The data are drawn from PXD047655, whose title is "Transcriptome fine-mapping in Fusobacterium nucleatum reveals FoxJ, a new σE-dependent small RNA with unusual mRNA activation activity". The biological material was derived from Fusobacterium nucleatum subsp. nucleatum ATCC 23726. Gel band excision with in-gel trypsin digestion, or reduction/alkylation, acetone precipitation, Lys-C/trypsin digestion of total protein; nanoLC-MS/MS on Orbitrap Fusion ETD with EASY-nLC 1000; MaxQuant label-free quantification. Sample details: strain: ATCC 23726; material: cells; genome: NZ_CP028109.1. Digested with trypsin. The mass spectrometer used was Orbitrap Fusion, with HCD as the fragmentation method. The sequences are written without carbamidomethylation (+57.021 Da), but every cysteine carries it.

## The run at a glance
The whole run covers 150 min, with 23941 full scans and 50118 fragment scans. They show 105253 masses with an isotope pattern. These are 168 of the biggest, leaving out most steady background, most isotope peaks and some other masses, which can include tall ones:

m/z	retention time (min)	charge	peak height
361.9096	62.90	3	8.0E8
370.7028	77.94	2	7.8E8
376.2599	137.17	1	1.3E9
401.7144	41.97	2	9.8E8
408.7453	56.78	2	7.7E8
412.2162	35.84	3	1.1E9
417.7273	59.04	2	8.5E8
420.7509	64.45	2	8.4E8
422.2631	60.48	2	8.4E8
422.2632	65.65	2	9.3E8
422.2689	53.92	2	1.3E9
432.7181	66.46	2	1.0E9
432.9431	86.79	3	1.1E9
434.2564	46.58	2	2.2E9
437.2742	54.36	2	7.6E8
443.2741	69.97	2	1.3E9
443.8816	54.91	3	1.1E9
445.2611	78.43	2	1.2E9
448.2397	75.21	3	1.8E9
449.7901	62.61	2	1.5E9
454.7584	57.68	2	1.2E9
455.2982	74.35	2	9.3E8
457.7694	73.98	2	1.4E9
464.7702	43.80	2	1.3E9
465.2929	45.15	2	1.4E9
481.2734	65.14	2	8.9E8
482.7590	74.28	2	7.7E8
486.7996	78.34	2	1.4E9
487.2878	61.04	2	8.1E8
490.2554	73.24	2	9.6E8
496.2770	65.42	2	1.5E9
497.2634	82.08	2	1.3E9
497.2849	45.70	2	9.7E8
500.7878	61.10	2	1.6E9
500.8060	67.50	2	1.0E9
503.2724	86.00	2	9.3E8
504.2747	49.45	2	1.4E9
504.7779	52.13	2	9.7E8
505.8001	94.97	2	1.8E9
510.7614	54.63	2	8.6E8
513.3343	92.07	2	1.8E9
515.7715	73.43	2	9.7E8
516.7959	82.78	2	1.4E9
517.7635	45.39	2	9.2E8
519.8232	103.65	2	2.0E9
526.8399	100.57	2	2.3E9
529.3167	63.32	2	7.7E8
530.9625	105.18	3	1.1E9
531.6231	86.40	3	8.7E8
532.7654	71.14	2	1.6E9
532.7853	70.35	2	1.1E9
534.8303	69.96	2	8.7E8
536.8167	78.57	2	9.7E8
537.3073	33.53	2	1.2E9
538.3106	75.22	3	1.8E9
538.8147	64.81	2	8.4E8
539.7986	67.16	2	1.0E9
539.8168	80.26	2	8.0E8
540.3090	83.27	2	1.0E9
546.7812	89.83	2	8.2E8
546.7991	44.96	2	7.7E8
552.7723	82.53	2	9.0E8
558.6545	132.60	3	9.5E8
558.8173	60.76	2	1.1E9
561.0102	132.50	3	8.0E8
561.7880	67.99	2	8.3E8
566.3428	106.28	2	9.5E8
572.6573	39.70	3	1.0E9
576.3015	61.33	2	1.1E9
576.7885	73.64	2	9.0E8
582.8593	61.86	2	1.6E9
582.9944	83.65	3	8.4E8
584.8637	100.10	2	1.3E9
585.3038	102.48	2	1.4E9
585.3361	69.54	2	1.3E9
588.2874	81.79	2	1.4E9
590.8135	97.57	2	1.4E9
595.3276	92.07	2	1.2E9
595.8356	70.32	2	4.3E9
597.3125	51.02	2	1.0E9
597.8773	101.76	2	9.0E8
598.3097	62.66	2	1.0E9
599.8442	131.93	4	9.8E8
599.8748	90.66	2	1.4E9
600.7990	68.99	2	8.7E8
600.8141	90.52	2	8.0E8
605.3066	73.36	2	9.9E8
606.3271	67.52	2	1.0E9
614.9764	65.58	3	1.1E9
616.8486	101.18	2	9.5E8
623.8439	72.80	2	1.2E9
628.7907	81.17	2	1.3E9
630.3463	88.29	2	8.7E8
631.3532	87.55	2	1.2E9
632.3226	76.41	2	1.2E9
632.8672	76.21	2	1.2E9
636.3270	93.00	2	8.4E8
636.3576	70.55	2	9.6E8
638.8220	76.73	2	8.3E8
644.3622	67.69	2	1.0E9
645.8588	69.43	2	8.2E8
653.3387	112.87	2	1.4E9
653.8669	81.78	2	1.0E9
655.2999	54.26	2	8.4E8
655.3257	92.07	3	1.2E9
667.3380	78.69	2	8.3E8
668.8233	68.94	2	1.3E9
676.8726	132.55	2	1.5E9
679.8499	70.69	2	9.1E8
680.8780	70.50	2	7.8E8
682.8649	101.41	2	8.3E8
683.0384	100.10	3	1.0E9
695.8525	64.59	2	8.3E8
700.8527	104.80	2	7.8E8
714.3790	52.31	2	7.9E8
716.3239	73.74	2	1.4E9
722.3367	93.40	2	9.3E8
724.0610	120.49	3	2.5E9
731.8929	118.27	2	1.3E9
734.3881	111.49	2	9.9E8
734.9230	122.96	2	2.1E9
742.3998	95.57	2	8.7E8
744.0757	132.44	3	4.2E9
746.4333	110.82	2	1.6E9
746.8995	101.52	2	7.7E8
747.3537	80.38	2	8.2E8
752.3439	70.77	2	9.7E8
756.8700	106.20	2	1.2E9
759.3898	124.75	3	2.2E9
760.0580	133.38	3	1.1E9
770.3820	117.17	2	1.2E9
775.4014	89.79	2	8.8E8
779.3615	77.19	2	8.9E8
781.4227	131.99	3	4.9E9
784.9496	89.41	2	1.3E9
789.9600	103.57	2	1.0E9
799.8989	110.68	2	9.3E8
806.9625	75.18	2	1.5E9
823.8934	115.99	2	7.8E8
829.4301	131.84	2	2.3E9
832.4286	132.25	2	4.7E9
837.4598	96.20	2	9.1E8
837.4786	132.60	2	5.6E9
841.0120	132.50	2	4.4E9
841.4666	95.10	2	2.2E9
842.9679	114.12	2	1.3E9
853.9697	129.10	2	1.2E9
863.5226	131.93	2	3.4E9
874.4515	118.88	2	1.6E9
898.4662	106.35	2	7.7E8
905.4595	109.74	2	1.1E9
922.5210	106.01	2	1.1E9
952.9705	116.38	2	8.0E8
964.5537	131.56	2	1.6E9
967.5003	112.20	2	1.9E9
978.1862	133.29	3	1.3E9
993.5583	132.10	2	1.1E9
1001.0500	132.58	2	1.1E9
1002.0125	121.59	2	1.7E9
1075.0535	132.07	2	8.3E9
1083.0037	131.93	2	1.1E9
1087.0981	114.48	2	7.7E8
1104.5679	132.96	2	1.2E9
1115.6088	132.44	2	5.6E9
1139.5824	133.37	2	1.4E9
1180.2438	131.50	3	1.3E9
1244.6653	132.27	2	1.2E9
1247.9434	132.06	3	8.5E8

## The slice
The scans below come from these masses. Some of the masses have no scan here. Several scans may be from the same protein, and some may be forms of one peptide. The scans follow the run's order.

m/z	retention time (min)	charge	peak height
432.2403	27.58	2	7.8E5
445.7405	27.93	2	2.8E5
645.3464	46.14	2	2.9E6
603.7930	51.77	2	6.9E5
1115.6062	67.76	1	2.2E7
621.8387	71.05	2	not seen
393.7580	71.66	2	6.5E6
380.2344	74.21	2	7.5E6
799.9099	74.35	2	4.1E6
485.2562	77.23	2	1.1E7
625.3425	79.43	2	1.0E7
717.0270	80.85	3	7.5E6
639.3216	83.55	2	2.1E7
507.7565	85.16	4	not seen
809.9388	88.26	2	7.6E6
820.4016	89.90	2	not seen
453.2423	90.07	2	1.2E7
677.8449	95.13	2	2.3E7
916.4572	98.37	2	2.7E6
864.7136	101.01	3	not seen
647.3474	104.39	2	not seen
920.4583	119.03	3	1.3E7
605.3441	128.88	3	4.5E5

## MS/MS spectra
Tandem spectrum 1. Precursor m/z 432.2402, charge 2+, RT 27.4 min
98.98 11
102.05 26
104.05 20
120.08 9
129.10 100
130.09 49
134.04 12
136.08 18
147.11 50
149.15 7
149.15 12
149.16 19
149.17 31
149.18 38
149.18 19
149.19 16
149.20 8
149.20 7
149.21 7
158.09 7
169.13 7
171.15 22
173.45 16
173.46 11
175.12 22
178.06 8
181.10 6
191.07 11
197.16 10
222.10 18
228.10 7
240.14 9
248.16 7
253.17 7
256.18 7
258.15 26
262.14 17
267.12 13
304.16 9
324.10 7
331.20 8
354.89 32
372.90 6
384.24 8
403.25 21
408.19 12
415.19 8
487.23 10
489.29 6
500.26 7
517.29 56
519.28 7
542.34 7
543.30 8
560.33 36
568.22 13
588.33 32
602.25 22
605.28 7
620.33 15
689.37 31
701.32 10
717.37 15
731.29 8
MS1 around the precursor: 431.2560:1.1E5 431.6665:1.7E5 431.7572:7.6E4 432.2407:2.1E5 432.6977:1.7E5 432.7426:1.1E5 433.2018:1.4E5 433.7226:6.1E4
Peak labels: 102.05: immonium E, 120.08: immonium F, 129.10: y1-H2O, 130.09: y1-NH3, 147.11: y1, 256.18: b2, 258.15: y2-H2O, 403.25: b3, 489.29: a4, 500.26: b4-NH3, 517.29: b4, 560.33: a5, 588.33: b5, 689.37: a6, 717.37: b6
Best candidate: RVFNAEK - 80%; alternatively another sequence or form - 20%
From: DNA repair protein RecN (recN, D5RDZ1), if the peptide is right

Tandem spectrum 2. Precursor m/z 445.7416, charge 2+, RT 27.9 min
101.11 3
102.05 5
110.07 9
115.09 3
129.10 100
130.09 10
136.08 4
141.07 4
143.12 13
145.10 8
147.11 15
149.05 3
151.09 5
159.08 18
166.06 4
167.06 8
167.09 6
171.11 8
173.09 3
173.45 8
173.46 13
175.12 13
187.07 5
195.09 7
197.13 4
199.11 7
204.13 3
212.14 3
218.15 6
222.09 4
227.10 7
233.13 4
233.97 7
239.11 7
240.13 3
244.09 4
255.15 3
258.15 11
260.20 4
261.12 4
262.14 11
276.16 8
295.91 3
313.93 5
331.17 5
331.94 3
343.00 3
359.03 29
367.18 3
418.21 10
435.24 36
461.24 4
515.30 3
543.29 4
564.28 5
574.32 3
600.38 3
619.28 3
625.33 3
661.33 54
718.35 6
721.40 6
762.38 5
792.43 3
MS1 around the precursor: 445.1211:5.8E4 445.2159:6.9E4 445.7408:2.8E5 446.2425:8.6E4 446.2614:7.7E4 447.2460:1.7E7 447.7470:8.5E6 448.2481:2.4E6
Peak labels: 101.11: a1, 102.05: immonium E, 136.08: immonium Y, 175.12: y1, 212.14: b2-H2O, 331.17: y5++, 418.21: y3-NH3, 435.24: y3, 564.28: y4, 661.33: y5, 762.38: y6
Best candidate: KTPEPYR - 99%
From: tRNA uridine 5-carboxymethylaminomethyl modification enzyme MnmG 1 (mnmG1, Q8RHA1)

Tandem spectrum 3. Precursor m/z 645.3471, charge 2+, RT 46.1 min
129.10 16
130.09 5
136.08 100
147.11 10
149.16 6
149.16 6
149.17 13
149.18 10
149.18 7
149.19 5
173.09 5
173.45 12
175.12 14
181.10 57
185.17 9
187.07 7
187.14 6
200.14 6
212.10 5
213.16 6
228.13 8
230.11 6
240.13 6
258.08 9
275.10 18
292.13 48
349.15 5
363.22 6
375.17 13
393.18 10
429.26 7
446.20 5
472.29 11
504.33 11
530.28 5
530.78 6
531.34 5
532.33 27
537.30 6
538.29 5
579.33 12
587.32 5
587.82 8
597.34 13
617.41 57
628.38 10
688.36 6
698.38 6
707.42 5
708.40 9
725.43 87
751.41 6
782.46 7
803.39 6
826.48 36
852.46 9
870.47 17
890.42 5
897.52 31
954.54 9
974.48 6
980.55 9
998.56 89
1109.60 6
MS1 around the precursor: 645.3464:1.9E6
Peak labels: 129.10: y1-H2O, 130.09: y1-NH3, 136.08: immonium Y, 147.11: y1, 173.09: internal TA, 212.10: internal QT-H2O, 230.11: internal QT, 275.10: b2-NH3, 292.13: b2, 363.22: y6++, 375.17: b3-H2O, 393.18: b3, 446.20: b4-H2O, 579.33: internal PPRLD, 628.38: y5, 707.42: y6-H2O, 708.40: y6-NH3, 725.43: y6, 826.48: y7, 897.52: y8, 980.55: y9-H2O, 998.56: y9, 1109.60: y10-NH3
Best candidate: YQTATPPRLDK - 99%
From: tRNA uridine 5-carboxymethylaminomethyl modification enzyme MnmG 1 (mnmG1, Q8RHA1)

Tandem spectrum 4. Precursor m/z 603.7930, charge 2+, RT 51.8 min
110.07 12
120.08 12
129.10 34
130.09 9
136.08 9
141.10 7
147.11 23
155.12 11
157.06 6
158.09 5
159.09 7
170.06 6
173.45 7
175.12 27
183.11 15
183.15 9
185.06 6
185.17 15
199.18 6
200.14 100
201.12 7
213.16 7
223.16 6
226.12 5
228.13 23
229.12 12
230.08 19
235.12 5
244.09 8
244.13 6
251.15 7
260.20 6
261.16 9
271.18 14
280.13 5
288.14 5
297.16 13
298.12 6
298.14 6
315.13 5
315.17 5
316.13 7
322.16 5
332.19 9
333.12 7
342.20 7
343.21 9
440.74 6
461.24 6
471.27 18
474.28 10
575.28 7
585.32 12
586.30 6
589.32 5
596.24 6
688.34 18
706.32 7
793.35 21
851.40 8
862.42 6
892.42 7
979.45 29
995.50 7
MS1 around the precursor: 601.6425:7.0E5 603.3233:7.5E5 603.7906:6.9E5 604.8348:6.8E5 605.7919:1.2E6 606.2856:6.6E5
Peak labels: 129.10: y1-H2O, 130.09: y1-NH3, 147.11: y1, 200.14: a2, 228.13: b2, 244.13: y2-NH3, 261.16: y2, 297.16: b3-H2O, 298.14: b3-NH3, 315.13: internal NEA, 315.17: b3, 332.19: y3, 333.12: internal SMN, 461.24: y4, 575.28: y5, 706.32: y6, 793.35: y7, 892.42: y8, 979.45: y9
Best candidate: NISVSMNEANK - 99%
From: tRNA uridine 5-carboxymethylaminomethyl modification enzyme MnmG 1 (mnmG1, Q8RHA1)

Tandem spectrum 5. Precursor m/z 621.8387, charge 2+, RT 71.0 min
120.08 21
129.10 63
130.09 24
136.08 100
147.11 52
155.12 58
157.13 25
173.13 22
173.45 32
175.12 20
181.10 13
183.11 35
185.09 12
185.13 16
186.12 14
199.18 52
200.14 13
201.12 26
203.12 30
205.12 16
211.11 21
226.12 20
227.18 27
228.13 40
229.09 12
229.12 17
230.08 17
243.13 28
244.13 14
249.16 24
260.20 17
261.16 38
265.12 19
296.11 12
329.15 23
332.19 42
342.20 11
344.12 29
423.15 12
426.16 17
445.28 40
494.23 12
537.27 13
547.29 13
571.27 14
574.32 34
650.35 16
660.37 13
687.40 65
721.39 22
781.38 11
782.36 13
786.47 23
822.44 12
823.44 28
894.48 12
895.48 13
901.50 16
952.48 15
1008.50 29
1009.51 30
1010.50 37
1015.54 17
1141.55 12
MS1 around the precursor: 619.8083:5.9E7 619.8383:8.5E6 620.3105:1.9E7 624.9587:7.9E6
Peak labels: 129.10: y1-H2O, 130.09: y1-NH3, 147.11: y1, 200.14: a2, 211.11: b2-NH3, 228.13: b2, 244.13: y2-NH3, 261.16: y2, 329.15: internal NDV, 332.19: y3, 342.20: internal VLE, 344.12: internal NND, 445.28: y4, 574.32: y5, 687.40: y6, 781.38: b7-NH3, 786.47: y7, 901.50: y8, 1015.54: y9
Best candidate: INNDVLEIANK - 99%
From: DNA repair protein RecN (recN, D5RDZ1)

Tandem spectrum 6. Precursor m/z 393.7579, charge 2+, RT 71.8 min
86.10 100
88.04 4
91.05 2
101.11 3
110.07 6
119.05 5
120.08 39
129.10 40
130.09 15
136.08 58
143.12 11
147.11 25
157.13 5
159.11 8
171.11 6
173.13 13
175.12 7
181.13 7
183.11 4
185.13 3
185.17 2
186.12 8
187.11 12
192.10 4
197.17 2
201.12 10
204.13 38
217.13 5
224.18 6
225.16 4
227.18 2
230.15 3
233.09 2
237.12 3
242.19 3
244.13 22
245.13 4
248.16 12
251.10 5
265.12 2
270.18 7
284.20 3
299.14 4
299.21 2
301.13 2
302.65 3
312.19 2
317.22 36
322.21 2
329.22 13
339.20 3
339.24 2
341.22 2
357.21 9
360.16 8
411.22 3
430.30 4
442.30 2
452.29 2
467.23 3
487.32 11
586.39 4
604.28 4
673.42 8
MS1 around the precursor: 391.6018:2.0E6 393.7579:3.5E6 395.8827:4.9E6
Peak labels: 86.10: immonium L/I, 101.11: immonium K, 129.10: y1-H2O, 130.09: y1-NH3, 143.12: internal GI-CO, 147.11: y1, 171.11: internal GI, 173.13: a2, 183.11: b2-H2O, 186.12: y2-H2O, 187.11: y2-NH3, 201.12: b2, 204.13: y2, 227.18: internal IL, 244.13: internal SVG, 245.13: internal SVG isotope, 270.18: internal VGI, 284.20: internal GIL, 299.21: y3-H2O, 317.22: y3, 329.22: a4, 339.20: b4-H2O, 341.22: internal GILG, 357.21: b4, 430.30: y4, 452.29: b5-H2O, 487.32: y5, 586.39: y6, 673.42: y7
Best candidate: ISVGILGK - 99%
From: Carbon starvation protein CstA (cstA, D5RAZ0)

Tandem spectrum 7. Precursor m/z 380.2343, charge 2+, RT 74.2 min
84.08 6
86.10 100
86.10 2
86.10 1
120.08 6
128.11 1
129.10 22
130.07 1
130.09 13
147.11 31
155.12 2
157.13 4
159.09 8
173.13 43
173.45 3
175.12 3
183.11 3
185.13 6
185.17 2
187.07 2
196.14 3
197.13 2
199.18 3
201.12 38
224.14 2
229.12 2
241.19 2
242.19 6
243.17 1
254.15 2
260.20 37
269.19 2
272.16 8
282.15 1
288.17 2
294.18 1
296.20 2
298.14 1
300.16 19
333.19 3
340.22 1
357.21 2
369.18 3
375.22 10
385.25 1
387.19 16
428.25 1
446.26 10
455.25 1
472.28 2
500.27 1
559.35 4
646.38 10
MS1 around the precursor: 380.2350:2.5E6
Peak labels: 84.08: immonium K-NH3, 86.10: immonium L/I, 129.10: y1-H2O, 130.09: y1-NH3, 147.11: y1, 157.13: internal LA-CO, 173.13: a2, 183.11: b2-H2O, 185.13: internal LA, 187.07: internal AD, 201.12: b2, 229.12: internal DL, 242.19: y2-H2O, 243.17: y2-NH3, 254.15: internal SLA-H2O, 260.20: y2, 272.16: internal SLA, 296.20: b3-H2O, 300.16: internal LAD, 357.21: y3-H2O, 375.22: y3, 385.25: b4, 387.19: internal SLAD, 428.25: y4-H2O, 446.26: y4, 472.28: a5, 500.27: b5, 559.35: y5, 646.38: y6
Best candidate: ISLADLK - 99%
From: DNA repair protein RecN (recN, D5RDZ1)

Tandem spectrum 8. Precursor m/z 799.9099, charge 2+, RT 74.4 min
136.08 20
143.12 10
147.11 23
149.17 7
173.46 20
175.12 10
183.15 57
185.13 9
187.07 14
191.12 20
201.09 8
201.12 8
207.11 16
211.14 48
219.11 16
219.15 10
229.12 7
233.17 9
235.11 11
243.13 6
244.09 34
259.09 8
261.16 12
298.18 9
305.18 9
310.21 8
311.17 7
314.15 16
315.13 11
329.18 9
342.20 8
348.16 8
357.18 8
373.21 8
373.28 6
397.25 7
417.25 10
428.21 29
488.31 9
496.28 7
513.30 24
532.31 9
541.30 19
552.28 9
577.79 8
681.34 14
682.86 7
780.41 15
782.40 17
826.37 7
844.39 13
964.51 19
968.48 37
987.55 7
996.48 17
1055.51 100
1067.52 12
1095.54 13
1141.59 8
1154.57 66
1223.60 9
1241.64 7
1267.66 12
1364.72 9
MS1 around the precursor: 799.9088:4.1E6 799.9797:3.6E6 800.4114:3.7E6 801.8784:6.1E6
Peak labels: 175.12: y1, 207.11: a2, 235.11: b2, 298.18: internal SPI, 310.21: internal PIV, 314.15: b3-H2O, 397.25: internal SPIV, 577.79: y11++, 681.34: y6, 682.86: y13++, 780.41: y7, 968.48: y9, 1055.51: y10, 1154.57: y11, 1267.66: y12, 1364.72: y13
Best candidate: FSPIVSGMVNTHGPR - 99%
From: tRNA uridine 5-carboxymethylaminomethyl modification enzyme MnmG 1 (mnmG1, Q8RHA1)
Probable co-eluting peptide: GEGLTGTSISYNLGTK, charge 2, m/z 799.41; its peaks: 147.11: y1, 187.07: b2, 244.09: b3, 305.18: y3, 357.18: b4, 532.31: y5, 782.40: y7, 1241.64: y12

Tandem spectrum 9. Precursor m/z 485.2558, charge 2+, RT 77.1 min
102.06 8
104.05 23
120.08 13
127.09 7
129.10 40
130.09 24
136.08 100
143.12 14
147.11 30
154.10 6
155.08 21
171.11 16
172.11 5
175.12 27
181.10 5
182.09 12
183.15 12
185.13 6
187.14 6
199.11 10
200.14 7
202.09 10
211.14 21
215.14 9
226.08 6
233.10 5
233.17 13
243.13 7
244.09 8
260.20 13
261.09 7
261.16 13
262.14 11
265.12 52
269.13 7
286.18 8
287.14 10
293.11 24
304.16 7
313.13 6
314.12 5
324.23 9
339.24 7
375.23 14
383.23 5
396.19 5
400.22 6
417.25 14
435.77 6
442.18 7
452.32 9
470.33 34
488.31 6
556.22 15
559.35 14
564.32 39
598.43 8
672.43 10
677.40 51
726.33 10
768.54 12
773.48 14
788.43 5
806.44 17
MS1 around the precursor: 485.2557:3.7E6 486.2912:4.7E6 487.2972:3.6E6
Peak labels: 102.06: immonium E, 120.08: immonium F, 136.08: immonium Y, 175.12: y1, 265.12: a2, 287.14: y2-NH3, 293.11: b2, 304.16: y2, 400.22: y3-NH3, 417.25: y3, 564.32: y4, 677.40: y5, 788.43: y6-H2O, 806.44: y6
Best candidate: YEIFIER - 99%
From: tRNA uridine 5-carboxymethylaminomethyl modification enzyme MnmG 1 (mnmG1, Q8RHA1)

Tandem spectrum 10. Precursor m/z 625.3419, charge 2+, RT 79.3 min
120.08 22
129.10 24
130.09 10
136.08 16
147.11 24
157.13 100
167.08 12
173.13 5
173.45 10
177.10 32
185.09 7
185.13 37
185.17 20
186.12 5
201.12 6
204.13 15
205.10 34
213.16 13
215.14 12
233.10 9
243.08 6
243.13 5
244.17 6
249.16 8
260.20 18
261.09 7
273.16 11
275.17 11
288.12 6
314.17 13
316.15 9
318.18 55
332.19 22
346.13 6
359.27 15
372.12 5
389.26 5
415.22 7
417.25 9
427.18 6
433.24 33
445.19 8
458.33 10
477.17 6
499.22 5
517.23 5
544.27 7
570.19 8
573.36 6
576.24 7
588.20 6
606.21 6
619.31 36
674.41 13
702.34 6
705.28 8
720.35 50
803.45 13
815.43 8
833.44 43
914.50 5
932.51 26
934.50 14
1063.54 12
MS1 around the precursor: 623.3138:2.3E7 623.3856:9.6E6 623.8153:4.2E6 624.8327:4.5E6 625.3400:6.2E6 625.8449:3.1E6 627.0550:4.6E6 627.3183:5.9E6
Peak labels: 120.08: immonium F, 129.10: y1-H2O, 130.09: y1-NH3, 147.11: y1, 177.10: a2, 185.17: internal IV-CO, 186.12: y2-H2O, 204.13: y2, 205.10: b2, 213.16: internal IV, 215.14: internal LT, 275.17: y3, 288.12: internal TGE, 318.18: b3, 332.19: y4, 389.26: a4, 417.25: b4, 433.24: y5, 619.31: y7, 702.34: y8-H2O, 720.35: y8, 815.43: y9-H2O, 833.44: y9, 914.50: y10-H2O, 932.51: y10
Best candidate: GFIVLTGETGAGK - 99%
From: DNA repair protein RecN (recN, D5RDZ1)

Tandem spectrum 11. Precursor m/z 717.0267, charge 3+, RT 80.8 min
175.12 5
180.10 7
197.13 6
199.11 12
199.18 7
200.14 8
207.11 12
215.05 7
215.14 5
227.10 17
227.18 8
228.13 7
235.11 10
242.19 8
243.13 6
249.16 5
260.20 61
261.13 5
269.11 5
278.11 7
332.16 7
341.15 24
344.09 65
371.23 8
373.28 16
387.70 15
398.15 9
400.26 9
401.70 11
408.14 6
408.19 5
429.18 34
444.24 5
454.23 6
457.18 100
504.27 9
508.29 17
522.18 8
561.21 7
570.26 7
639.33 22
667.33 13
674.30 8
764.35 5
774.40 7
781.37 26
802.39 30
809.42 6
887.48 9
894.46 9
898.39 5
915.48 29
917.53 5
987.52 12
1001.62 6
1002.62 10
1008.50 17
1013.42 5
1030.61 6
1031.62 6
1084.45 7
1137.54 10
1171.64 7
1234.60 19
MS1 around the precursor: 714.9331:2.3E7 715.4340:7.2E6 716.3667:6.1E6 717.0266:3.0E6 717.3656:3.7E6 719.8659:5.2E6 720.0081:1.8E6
Peak labels: 242.19: b2, 260.20: y2, 341.15: internal PEN, 371.23: b3, 398.15: internal EHM, 401.70: b6++, 408.14: internal YDE, 454.23: internal IPEN, 504.27: y4, 508.29: b4, 522.18: internal NYDE, 561.21: internal EHMY, 639.33: b5, 667.33: y5, 764.35: y6-NH3, 774.40: a6, 781.37: y6, 802.39: b6, 887.48: a7, 894.46: y7, 915.48: b7, 1008.50: y8, 1137.54: y9, 1234.60: y10
Best candidate: KLEHMYIPENINYDEIK - 99%
From: tRNA uridine 5-carboxymethylaminomethyl modification enzyme MnmG 1 (mnmG1, Q8RHA1)

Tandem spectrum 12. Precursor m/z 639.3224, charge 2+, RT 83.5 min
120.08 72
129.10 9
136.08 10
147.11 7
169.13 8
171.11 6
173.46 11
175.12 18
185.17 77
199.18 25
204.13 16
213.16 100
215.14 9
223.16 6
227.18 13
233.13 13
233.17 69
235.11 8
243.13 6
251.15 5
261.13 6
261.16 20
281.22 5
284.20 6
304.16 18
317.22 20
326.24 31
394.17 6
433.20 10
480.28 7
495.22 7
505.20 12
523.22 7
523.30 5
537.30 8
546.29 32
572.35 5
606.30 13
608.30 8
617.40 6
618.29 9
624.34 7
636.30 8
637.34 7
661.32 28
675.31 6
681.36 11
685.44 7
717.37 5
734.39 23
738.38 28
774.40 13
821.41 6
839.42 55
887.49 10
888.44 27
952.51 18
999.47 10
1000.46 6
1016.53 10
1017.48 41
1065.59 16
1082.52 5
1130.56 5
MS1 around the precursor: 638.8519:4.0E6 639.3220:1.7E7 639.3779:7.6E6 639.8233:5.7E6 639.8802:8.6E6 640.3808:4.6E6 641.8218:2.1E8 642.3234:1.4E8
Peak labels: 120.08: immonium F, 175.12: y1, 233.17: a2, 261.16: b2, 304.16: y2, 433.20: y3, 546.29: y4, 661.32: y5, 774.40: y6, 888.44: y7, 999.47: y8-H2O, 1000.46: y8-NH3, 1017.48: y8, 1130.56: y9
Best candidate: FLENLDIEER - 99%
From: a variant or close relative of tRNA uridine 5-carboxymethylaminomethyl modification enzyme MnmG 1 (mnmG1, Q8RHA1)
Probable co-eluting peptide: VILITGGSGYLGK, charge 2, m/z 639.38; its peaks: 147.11: y1, 204.13: y2, 213.16: b2, 317.22: y3, 326.24: b3, 480.28: y4, 537.30: y5, 624.34: y6, 681.36: y7, 738.38: y8, 839.42: y9, 952.51: y10, 1065.59: y11

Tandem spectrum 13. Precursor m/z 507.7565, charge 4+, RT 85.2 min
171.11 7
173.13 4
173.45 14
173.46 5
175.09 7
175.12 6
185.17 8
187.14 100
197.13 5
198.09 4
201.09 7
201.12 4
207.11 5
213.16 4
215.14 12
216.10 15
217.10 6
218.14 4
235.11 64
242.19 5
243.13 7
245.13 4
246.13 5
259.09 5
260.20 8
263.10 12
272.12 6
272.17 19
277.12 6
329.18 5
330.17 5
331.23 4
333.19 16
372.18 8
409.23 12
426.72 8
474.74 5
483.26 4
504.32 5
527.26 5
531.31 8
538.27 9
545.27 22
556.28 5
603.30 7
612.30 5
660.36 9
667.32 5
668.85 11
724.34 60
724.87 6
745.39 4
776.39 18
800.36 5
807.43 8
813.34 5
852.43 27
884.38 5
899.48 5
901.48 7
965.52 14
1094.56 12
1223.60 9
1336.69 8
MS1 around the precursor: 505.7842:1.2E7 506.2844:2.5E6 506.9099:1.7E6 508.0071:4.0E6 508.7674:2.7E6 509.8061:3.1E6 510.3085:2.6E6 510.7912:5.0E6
Peak labels: 175.12: y1, 187.14: a2, 197.13: b2-H2O, 198.09: internal SQ-H2O, 207.11: internal FS-CO, 215.14: b2, 216.10: internal SQ, 217.10: internal FS-H2O, 235.11: internal FS, 242.19: internal LK, 243.13: internal LE, 259.09: internal EE, 263.10: internal DF, 272.17: y2, 329.18: internal SQL, 330.17: b3, 372.18: internal LEE, 409.23: y3, 426.72: y7++, 483.26: y8++, 538.27: y4, 603.30: y10-H2O++, 612.30: y10++, 667.32: y5, 668.85: y11++, 724.34: y6, 776.39: y13++, 852.43: y7, 965.52: y8, 1094.56: y9, 1223.60: y10, 1336.69: y11
Best candidate: TIDFSQLEELKGEEHPR - 99%
From: tRNA uridine 5-carboxymethylaminomethyl modification enzyme MnmG 1 (mnmG1, Q8RHA1)

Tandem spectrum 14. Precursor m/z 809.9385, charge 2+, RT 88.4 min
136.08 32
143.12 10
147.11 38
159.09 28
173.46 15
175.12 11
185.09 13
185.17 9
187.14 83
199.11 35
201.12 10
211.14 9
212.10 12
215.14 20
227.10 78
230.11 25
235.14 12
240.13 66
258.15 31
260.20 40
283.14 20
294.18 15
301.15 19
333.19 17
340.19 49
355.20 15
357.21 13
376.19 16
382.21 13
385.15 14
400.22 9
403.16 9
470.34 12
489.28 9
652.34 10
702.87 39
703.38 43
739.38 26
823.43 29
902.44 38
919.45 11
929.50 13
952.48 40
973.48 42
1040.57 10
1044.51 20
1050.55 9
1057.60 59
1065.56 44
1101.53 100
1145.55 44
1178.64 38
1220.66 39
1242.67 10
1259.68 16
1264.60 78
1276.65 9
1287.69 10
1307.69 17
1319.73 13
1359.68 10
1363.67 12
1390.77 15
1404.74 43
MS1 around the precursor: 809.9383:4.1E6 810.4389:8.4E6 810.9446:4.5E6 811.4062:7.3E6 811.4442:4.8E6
Peak labels: 136.08: immonium Y, 147.11: y1, 187.14: a2, 215.14: b2, 260.20: y2, 294.18: b3-H2O, 340.19: internal LPE, 357.21: y3-H2O, 702.87: y11++, 703.38: y11++ isotope, 823.43: y6, 952.48: y7, 1065.56: y8, 1178.64: y9, 1307.69: y10, 1359.68: b11, 1404.74: y11
Best candidate: TLPELIEYREDLK - 99%
From: DNA repair protein RecN (recN, D5RDZ1)
Probable co-eluting peptide: QTAVYPNRFPLWK, charge 2, m/z 810.44; its peaks: 230.11: b2, 301.15: b3, 333.19: y2, 400.22: b4, 1057.60: y8, 1220.66: y9, 1287.69: b11, 1319.73: y10, 1390.77: y11

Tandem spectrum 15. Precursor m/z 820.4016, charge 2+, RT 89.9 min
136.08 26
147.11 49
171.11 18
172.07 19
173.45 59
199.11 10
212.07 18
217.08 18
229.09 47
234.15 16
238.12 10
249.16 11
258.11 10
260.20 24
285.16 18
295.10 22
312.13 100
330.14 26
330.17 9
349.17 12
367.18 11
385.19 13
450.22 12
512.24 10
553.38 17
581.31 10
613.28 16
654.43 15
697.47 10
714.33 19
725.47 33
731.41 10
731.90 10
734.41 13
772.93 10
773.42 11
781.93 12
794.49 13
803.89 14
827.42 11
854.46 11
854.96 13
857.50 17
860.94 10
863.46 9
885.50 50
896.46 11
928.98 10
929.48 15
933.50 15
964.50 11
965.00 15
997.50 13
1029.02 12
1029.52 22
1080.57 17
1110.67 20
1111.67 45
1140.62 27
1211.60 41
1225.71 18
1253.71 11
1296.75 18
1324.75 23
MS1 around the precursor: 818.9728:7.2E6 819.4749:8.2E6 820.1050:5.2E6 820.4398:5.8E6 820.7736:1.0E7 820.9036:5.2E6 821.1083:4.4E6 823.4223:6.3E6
Peak labels: 136.08: immonium Y, 147.11: y1, 212.07: b2-NH3, 229.09: b2, 312.13: b3-H2O, 330.14: b3, 349.17: y3, 367.18: internal PTW-H2O, 385.19: internal PTW, 450.22: y4, 613.28: y5, 714.33: y6, 827.42: y7, 1211.60: y10
Best candidate: NNTVPTWLTYTSDK - 99%
From: tRNA uridine 5-carboxymethylaminomethyl modification enzyme MnmG 1 (mnmG1, Q8RHA1)
Probable co-eluting peptide: RILAVTACPTGIAHTYMAEAALK, charge 3, m/z 820.11; its peaks: 260.20: y2, 553.38: b5, 654.43: b6, 725.47: b7, 885.50: b8, 896.46: y8, 997.50: y9, 1140.62: b11, 1253.71: b12, 1324.75: b13

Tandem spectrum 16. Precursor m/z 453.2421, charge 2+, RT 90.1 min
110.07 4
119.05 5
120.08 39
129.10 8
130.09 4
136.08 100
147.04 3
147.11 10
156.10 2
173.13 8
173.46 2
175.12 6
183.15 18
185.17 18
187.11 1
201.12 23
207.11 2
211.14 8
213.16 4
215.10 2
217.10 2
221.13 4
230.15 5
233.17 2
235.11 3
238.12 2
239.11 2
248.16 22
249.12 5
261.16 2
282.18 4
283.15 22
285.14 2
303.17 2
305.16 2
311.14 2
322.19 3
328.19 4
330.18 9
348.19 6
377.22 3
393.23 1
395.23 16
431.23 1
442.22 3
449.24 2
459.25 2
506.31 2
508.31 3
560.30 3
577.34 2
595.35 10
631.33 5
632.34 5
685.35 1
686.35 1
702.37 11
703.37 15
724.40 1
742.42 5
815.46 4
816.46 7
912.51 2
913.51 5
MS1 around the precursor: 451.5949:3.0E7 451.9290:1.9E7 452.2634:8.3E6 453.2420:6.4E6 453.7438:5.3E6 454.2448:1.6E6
Peak labels: 120.08: immonium F, 129.10: y1-H2O, 130.09: y1-NH3, 136.08: immonium Y, 147.11: y1, 173.13: internal SL-CO, 201.12: internal SL, 207.11: internal FS-CO, 217.10: internal FS-H2O, 221.13: internal FT-CO, 230.15: y2-H2O, 233.17: internal LF-CO, 235.11: internal FS, 248.16: y2, 249.12: internal FT, 261.16: internal LF, 283.15: a2, 311.14: b2, 330.18: internal FSL-H2O, 348.19: internal FSL, 377.22: y3-H2O, 395.23: y3, 449.24: internal SLFT, 508.31: y4, 577.34: y5-H2O, 595.35: y5, 724.40: y6-H2O, 742.42: y6
Best candidate: YFSLFTK - 50%; alternatively YFSIFTK - 50%
From: tRNA uridine 5-carboxymethylaminomethyl modification enzyme MnmG 1 (mnmG1, Q8RHA1)

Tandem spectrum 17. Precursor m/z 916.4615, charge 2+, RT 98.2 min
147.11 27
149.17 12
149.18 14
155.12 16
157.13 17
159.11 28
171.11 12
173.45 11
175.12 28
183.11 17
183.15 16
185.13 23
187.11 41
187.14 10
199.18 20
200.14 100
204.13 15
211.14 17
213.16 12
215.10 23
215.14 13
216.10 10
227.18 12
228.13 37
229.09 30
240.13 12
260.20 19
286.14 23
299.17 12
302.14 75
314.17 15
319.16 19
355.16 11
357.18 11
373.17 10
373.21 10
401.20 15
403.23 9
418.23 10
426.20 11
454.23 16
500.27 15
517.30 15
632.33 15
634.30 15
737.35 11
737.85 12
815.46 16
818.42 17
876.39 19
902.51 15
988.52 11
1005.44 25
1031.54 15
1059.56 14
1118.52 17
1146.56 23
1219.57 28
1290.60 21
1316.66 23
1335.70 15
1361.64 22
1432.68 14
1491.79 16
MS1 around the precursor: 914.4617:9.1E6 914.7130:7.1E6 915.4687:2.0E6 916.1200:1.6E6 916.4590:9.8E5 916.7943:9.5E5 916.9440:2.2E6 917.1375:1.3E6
Peak labels: 157.13: a2, 175.12: y1, 185.13: b2, 314.17: b3, 815.46: y7, 1031.54: y9, 1146.56: y10, 1316.66: y12
Best candidate: ALEAMGIDTDGDEIIIR - 90%
From: DNA repair protein RecN (recN, D5RDZ1)
Probable co-eluting peptide: SVDVAAATLEEDDQELK, charge 2, m/z 916.94; its peaks: 147.11: y1, 187.11: b2, 260.20: y2, 302.14: b3, 401.20: b4, 517.30: y4, 632.33: y5, 876.39: y7, 1005.44: y8, 1118.52: y9, 1219.57: y10, 1290.60: y11, 1361.64: y12, 1432.68: y13

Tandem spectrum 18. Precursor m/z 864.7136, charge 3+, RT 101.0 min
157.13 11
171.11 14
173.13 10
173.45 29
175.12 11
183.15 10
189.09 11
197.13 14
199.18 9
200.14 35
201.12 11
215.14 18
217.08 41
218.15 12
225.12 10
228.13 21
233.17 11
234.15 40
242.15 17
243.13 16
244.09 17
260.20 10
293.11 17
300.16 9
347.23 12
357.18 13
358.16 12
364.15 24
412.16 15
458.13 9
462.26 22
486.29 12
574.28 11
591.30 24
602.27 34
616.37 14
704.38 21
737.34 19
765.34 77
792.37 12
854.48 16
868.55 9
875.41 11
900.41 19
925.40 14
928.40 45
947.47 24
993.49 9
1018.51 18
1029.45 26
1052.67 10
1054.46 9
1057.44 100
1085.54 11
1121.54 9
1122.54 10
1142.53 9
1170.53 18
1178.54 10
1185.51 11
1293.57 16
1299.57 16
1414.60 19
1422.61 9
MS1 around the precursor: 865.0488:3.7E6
Peak labels: 173.13: internal IS-CO, 201.12: internal IS, 215.14: internal EL-CO, 225.12: internal EL-H2O, 234.15: y2, 243.13: internal EL, 244.09: internal EN, 293.11: internal YE, 347.23: y3, 357.18: internal NEI, 358.16: internal LED, 462.26: y4, 574.28: y5-NH3, 591.30: y5, 602.27: b5, 704.38: y6, 737.34: a6, 765.34: b6, 900.41: a7, 928.40: b7, 947.47: y8, 1018.51: y9, 1029.45: a8, 1057.44: b8, 1142.53: a9, 1170.53: b9, 1178.54: y10, 1293.57: y11, 1299.57: b10, 1414.60: b11, 1422.61: y12
Best candidate: RMENAYYELEDCANEIEDISK - 99%
From: DNA repair protein RecN (recN, D5RDZ1)

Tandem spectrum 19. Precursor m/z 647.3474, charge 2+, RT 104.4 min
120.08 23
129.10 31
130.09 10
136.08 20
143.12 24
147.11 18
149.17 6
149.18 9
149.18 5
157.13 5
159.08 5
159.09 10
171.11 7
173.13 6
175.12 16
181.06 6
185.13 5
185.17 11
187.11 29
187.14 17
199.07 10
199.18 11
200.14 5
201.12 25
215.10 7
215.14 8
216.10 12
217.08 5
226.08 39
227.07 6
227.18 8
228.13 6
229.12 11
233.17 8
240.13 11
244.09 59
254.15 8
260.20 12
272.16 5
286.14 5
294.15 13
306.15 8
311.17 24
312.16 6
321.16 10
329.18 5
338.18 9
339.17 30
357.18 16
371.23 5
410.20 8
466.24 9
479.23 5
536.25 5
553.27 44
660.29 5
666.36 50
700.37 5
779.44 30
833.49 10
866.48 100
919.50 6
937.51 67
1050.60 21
Peak labels: 136.08: immonium Y, 157.13: internal LA-CO, 159.08: internal AS, 173.13: internal SL-CO, 175.12: y1, 185.13: internal LA, 199.18: internal LL-CO, 200.14: internal NL-CO, 201.12: internal SL, 216.10: a2, 226.08: b2-H2O, 227.07: b2-NH3, 227.18: internal LL, 228.13: internal NL, 244.09: b2, 254.15: internal LAS-H2O, 272.16: internal LAS, 321.16: y2-NH3, 329.18: a3, 338.18: y2, 339.17: b3-H2O, 357.18: b3, 410.20: b4-H2O, 466.24: y3, 536.25: y4-NH3, 553.27: y4, 666.36: y5, 779.44: y6, 866.48: y7, 919.50: y8-H2O, 937.51: y8, 1050.60: y9
Best candidate: ENLASLLSQYR - 99%
From: DNA repair protein RecN (recN, D5RDZ1)

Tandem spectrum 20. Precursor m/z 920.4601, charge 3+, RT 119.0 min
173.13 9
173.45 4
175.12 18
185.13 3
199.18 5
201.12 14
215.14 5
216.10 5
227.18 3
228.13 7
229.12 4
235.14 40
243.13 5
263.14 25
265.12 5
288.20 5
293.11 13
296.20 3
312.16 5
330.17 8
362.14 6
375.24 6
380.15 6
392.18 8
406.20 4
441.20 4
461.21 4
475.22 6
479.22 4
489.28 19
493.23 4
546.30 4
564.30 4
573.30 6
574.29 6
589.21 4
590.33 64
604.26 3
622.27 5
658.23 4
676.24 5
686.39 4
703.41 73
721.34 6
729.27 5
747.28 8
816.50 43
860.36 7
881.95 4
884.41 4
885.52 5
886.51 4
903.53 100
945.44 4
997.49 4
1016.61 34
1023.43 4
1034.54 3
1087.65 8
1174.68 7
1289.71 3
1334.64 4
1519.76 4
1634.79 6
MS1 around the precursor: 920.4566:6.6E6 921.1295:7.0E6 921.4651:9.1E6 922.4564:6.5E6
Peak labels: 173.13: internal SL-CO, 175.12: y1, 185.13: internal AL, 199.18: internal LI-CO, 201.12: internal SL, 215.14: internal IT, 216.10: internal TN, 227.18: internal LI, 235.14: a2, 243.13: internal LE, 263.14: b2, 265.12: internal YE-CO, 288.20: y2, 293.11: internal YE, 312.16: internal ESL-H2O, 330.17: internal ESL, 362.14: internal YES-H2O, 375.24: y3, 380.15: internal YES, 392.18: b3, 406.20: internal LEY, 461.21: b4-H2O, 479.22: b4, 489.28: y4, 493.23: internal YESL, 573.30: y5-NH3, 574.29: b5-H2O, 590.33: y5, 686.39: y6-NH3, 703.41: y6, 721.34: b6, 816.50: y7, 881.95: y16++, 884.41: b7, 885.52: y8-H2O, 886.51: y8-NH3, 903.53: y8, 997.49: b8, 1016.61: y9, 1087.65: y10, 1174.68: y11, 1289.71: y12, 1519.76: y14, 1634.79: y15
Best candidate: VYESLEYLKDDDDSALSLITNSIR - 99%
From: DNA repair protein RecN (recN, D5RDZ1)

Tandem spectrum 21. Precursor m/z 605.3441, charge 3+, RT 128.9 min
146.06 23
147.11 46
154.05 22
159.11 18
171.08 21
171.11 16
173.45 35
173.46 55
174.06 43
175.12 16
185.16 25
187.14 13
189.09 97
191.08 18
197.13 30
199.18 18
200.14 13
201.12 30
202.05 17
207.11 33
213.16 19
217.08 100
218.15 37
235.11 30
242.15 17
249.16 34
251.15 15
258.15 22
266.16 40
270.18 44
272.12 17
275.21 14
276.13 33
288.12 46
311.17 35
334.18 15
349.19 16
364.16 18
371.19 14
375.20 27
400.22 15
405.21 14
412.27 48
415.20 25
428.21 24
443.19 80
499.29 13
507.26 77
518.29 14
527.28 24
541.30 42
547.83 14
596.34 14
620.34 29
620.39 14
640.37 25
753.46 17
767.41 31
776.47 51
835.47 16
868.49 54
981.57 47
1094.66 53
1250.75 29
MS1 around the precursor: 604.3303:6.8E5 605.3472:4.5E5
Peak labels: 147.11: y1, 189.09: a2, 217.08: b2, 270.18: internal IGV, 275.21: y2, 288.12: b3, 334.18: internal YIG, 405.21: internal AYIG, 412.27: y3, 547.83: y9++, 753.46: y6, 868.49: y7, 981.57: y8, 1094.66: y9, 1250.75: y11
Best candidate: SEAYIGVLIDDLIHKK - 90%
From: tRNA uridine 5-carboxymethylaminomethyl modification enzyme MnmG 1 (mnmG1, Q8RHA1)
Probable co-eluting peptide: VGVDGVIVADLGVFQVVK, charge 3, m/z 605.35; its peaks: 371.19: b4, 428.21: b5, 527.28: b6, 640.37: b7, 776.47: y7

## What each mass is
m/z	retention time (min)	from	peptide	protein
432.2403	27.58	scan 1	RVFNAEK (uncertain)	recN, if the peptide is right
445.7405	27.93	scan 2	KTPEPYR	mnmG1
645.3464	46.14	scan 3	YQTATPPRLDK	mnmG1
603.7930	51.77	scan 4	NISVSMNEANK	mnmG1
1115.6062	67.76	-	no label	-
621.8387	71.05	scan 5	INNDVLEIANK	recN
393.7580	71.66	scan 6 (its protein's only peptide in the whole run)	ISVGILGK	cstA (rests on one peptide)
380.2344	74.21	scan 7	ISLADLK	recN
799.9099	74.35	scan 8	FSPIVSGMVNTHGPR	mnmG1
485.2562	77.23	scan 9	YEIFIER	mnmG1
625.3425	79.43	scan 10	GFIVLTGETGAGK	recN
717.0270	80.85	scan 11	KLEHMYIPENINYDEIK	mnmG1
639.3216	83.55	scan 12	FLENLDIEER	a variant or close relative of mnmG1
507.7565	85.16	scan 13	TIDFSQLEELKGEEHPR	mnmG1
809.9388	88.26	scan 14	TLPELIEYREDLK	recN
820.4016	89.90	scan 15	NNTVPTWLTYTSDK	mnmG1
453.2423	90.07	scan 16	YFSLFTK (I or L uncertain)	mnmG1
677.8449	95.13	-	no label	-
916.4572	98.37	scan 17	ALEAMGIDTDGDEIIIR	recN
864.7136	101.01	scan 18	RMENAYYELEDCANEIEDISK	recN
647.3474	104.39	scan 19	ENLASLLSQYR	recN
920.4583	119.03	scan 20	VYESLEYLKDDDDSALSLITNSIR	recN
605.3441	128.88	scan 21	SEAYIGVLIDDLIHKK	mnmG1

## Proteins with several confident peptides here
- Scans 2, 3, 4, 8, 9, 11, 12, 13, 15, 16 and 21: 11 peptides of tRNA uridine 5-carboxymethylaminomethyl modification enzyme MnmG 1 (mnmG1, Q8RHA1) or of its close relatives.
- Scans 5, 7, 10, 14, 17, 18, 19 and 20: 8 peptides of DNA repair protein RecN (recN, D5RDZ1). These scans cover residues 28-40, 82-98, 116-122, 163-173, 233-256, 274-294, 323-335 and 543-553 of its 558 residues. Scan 1 may belong here too.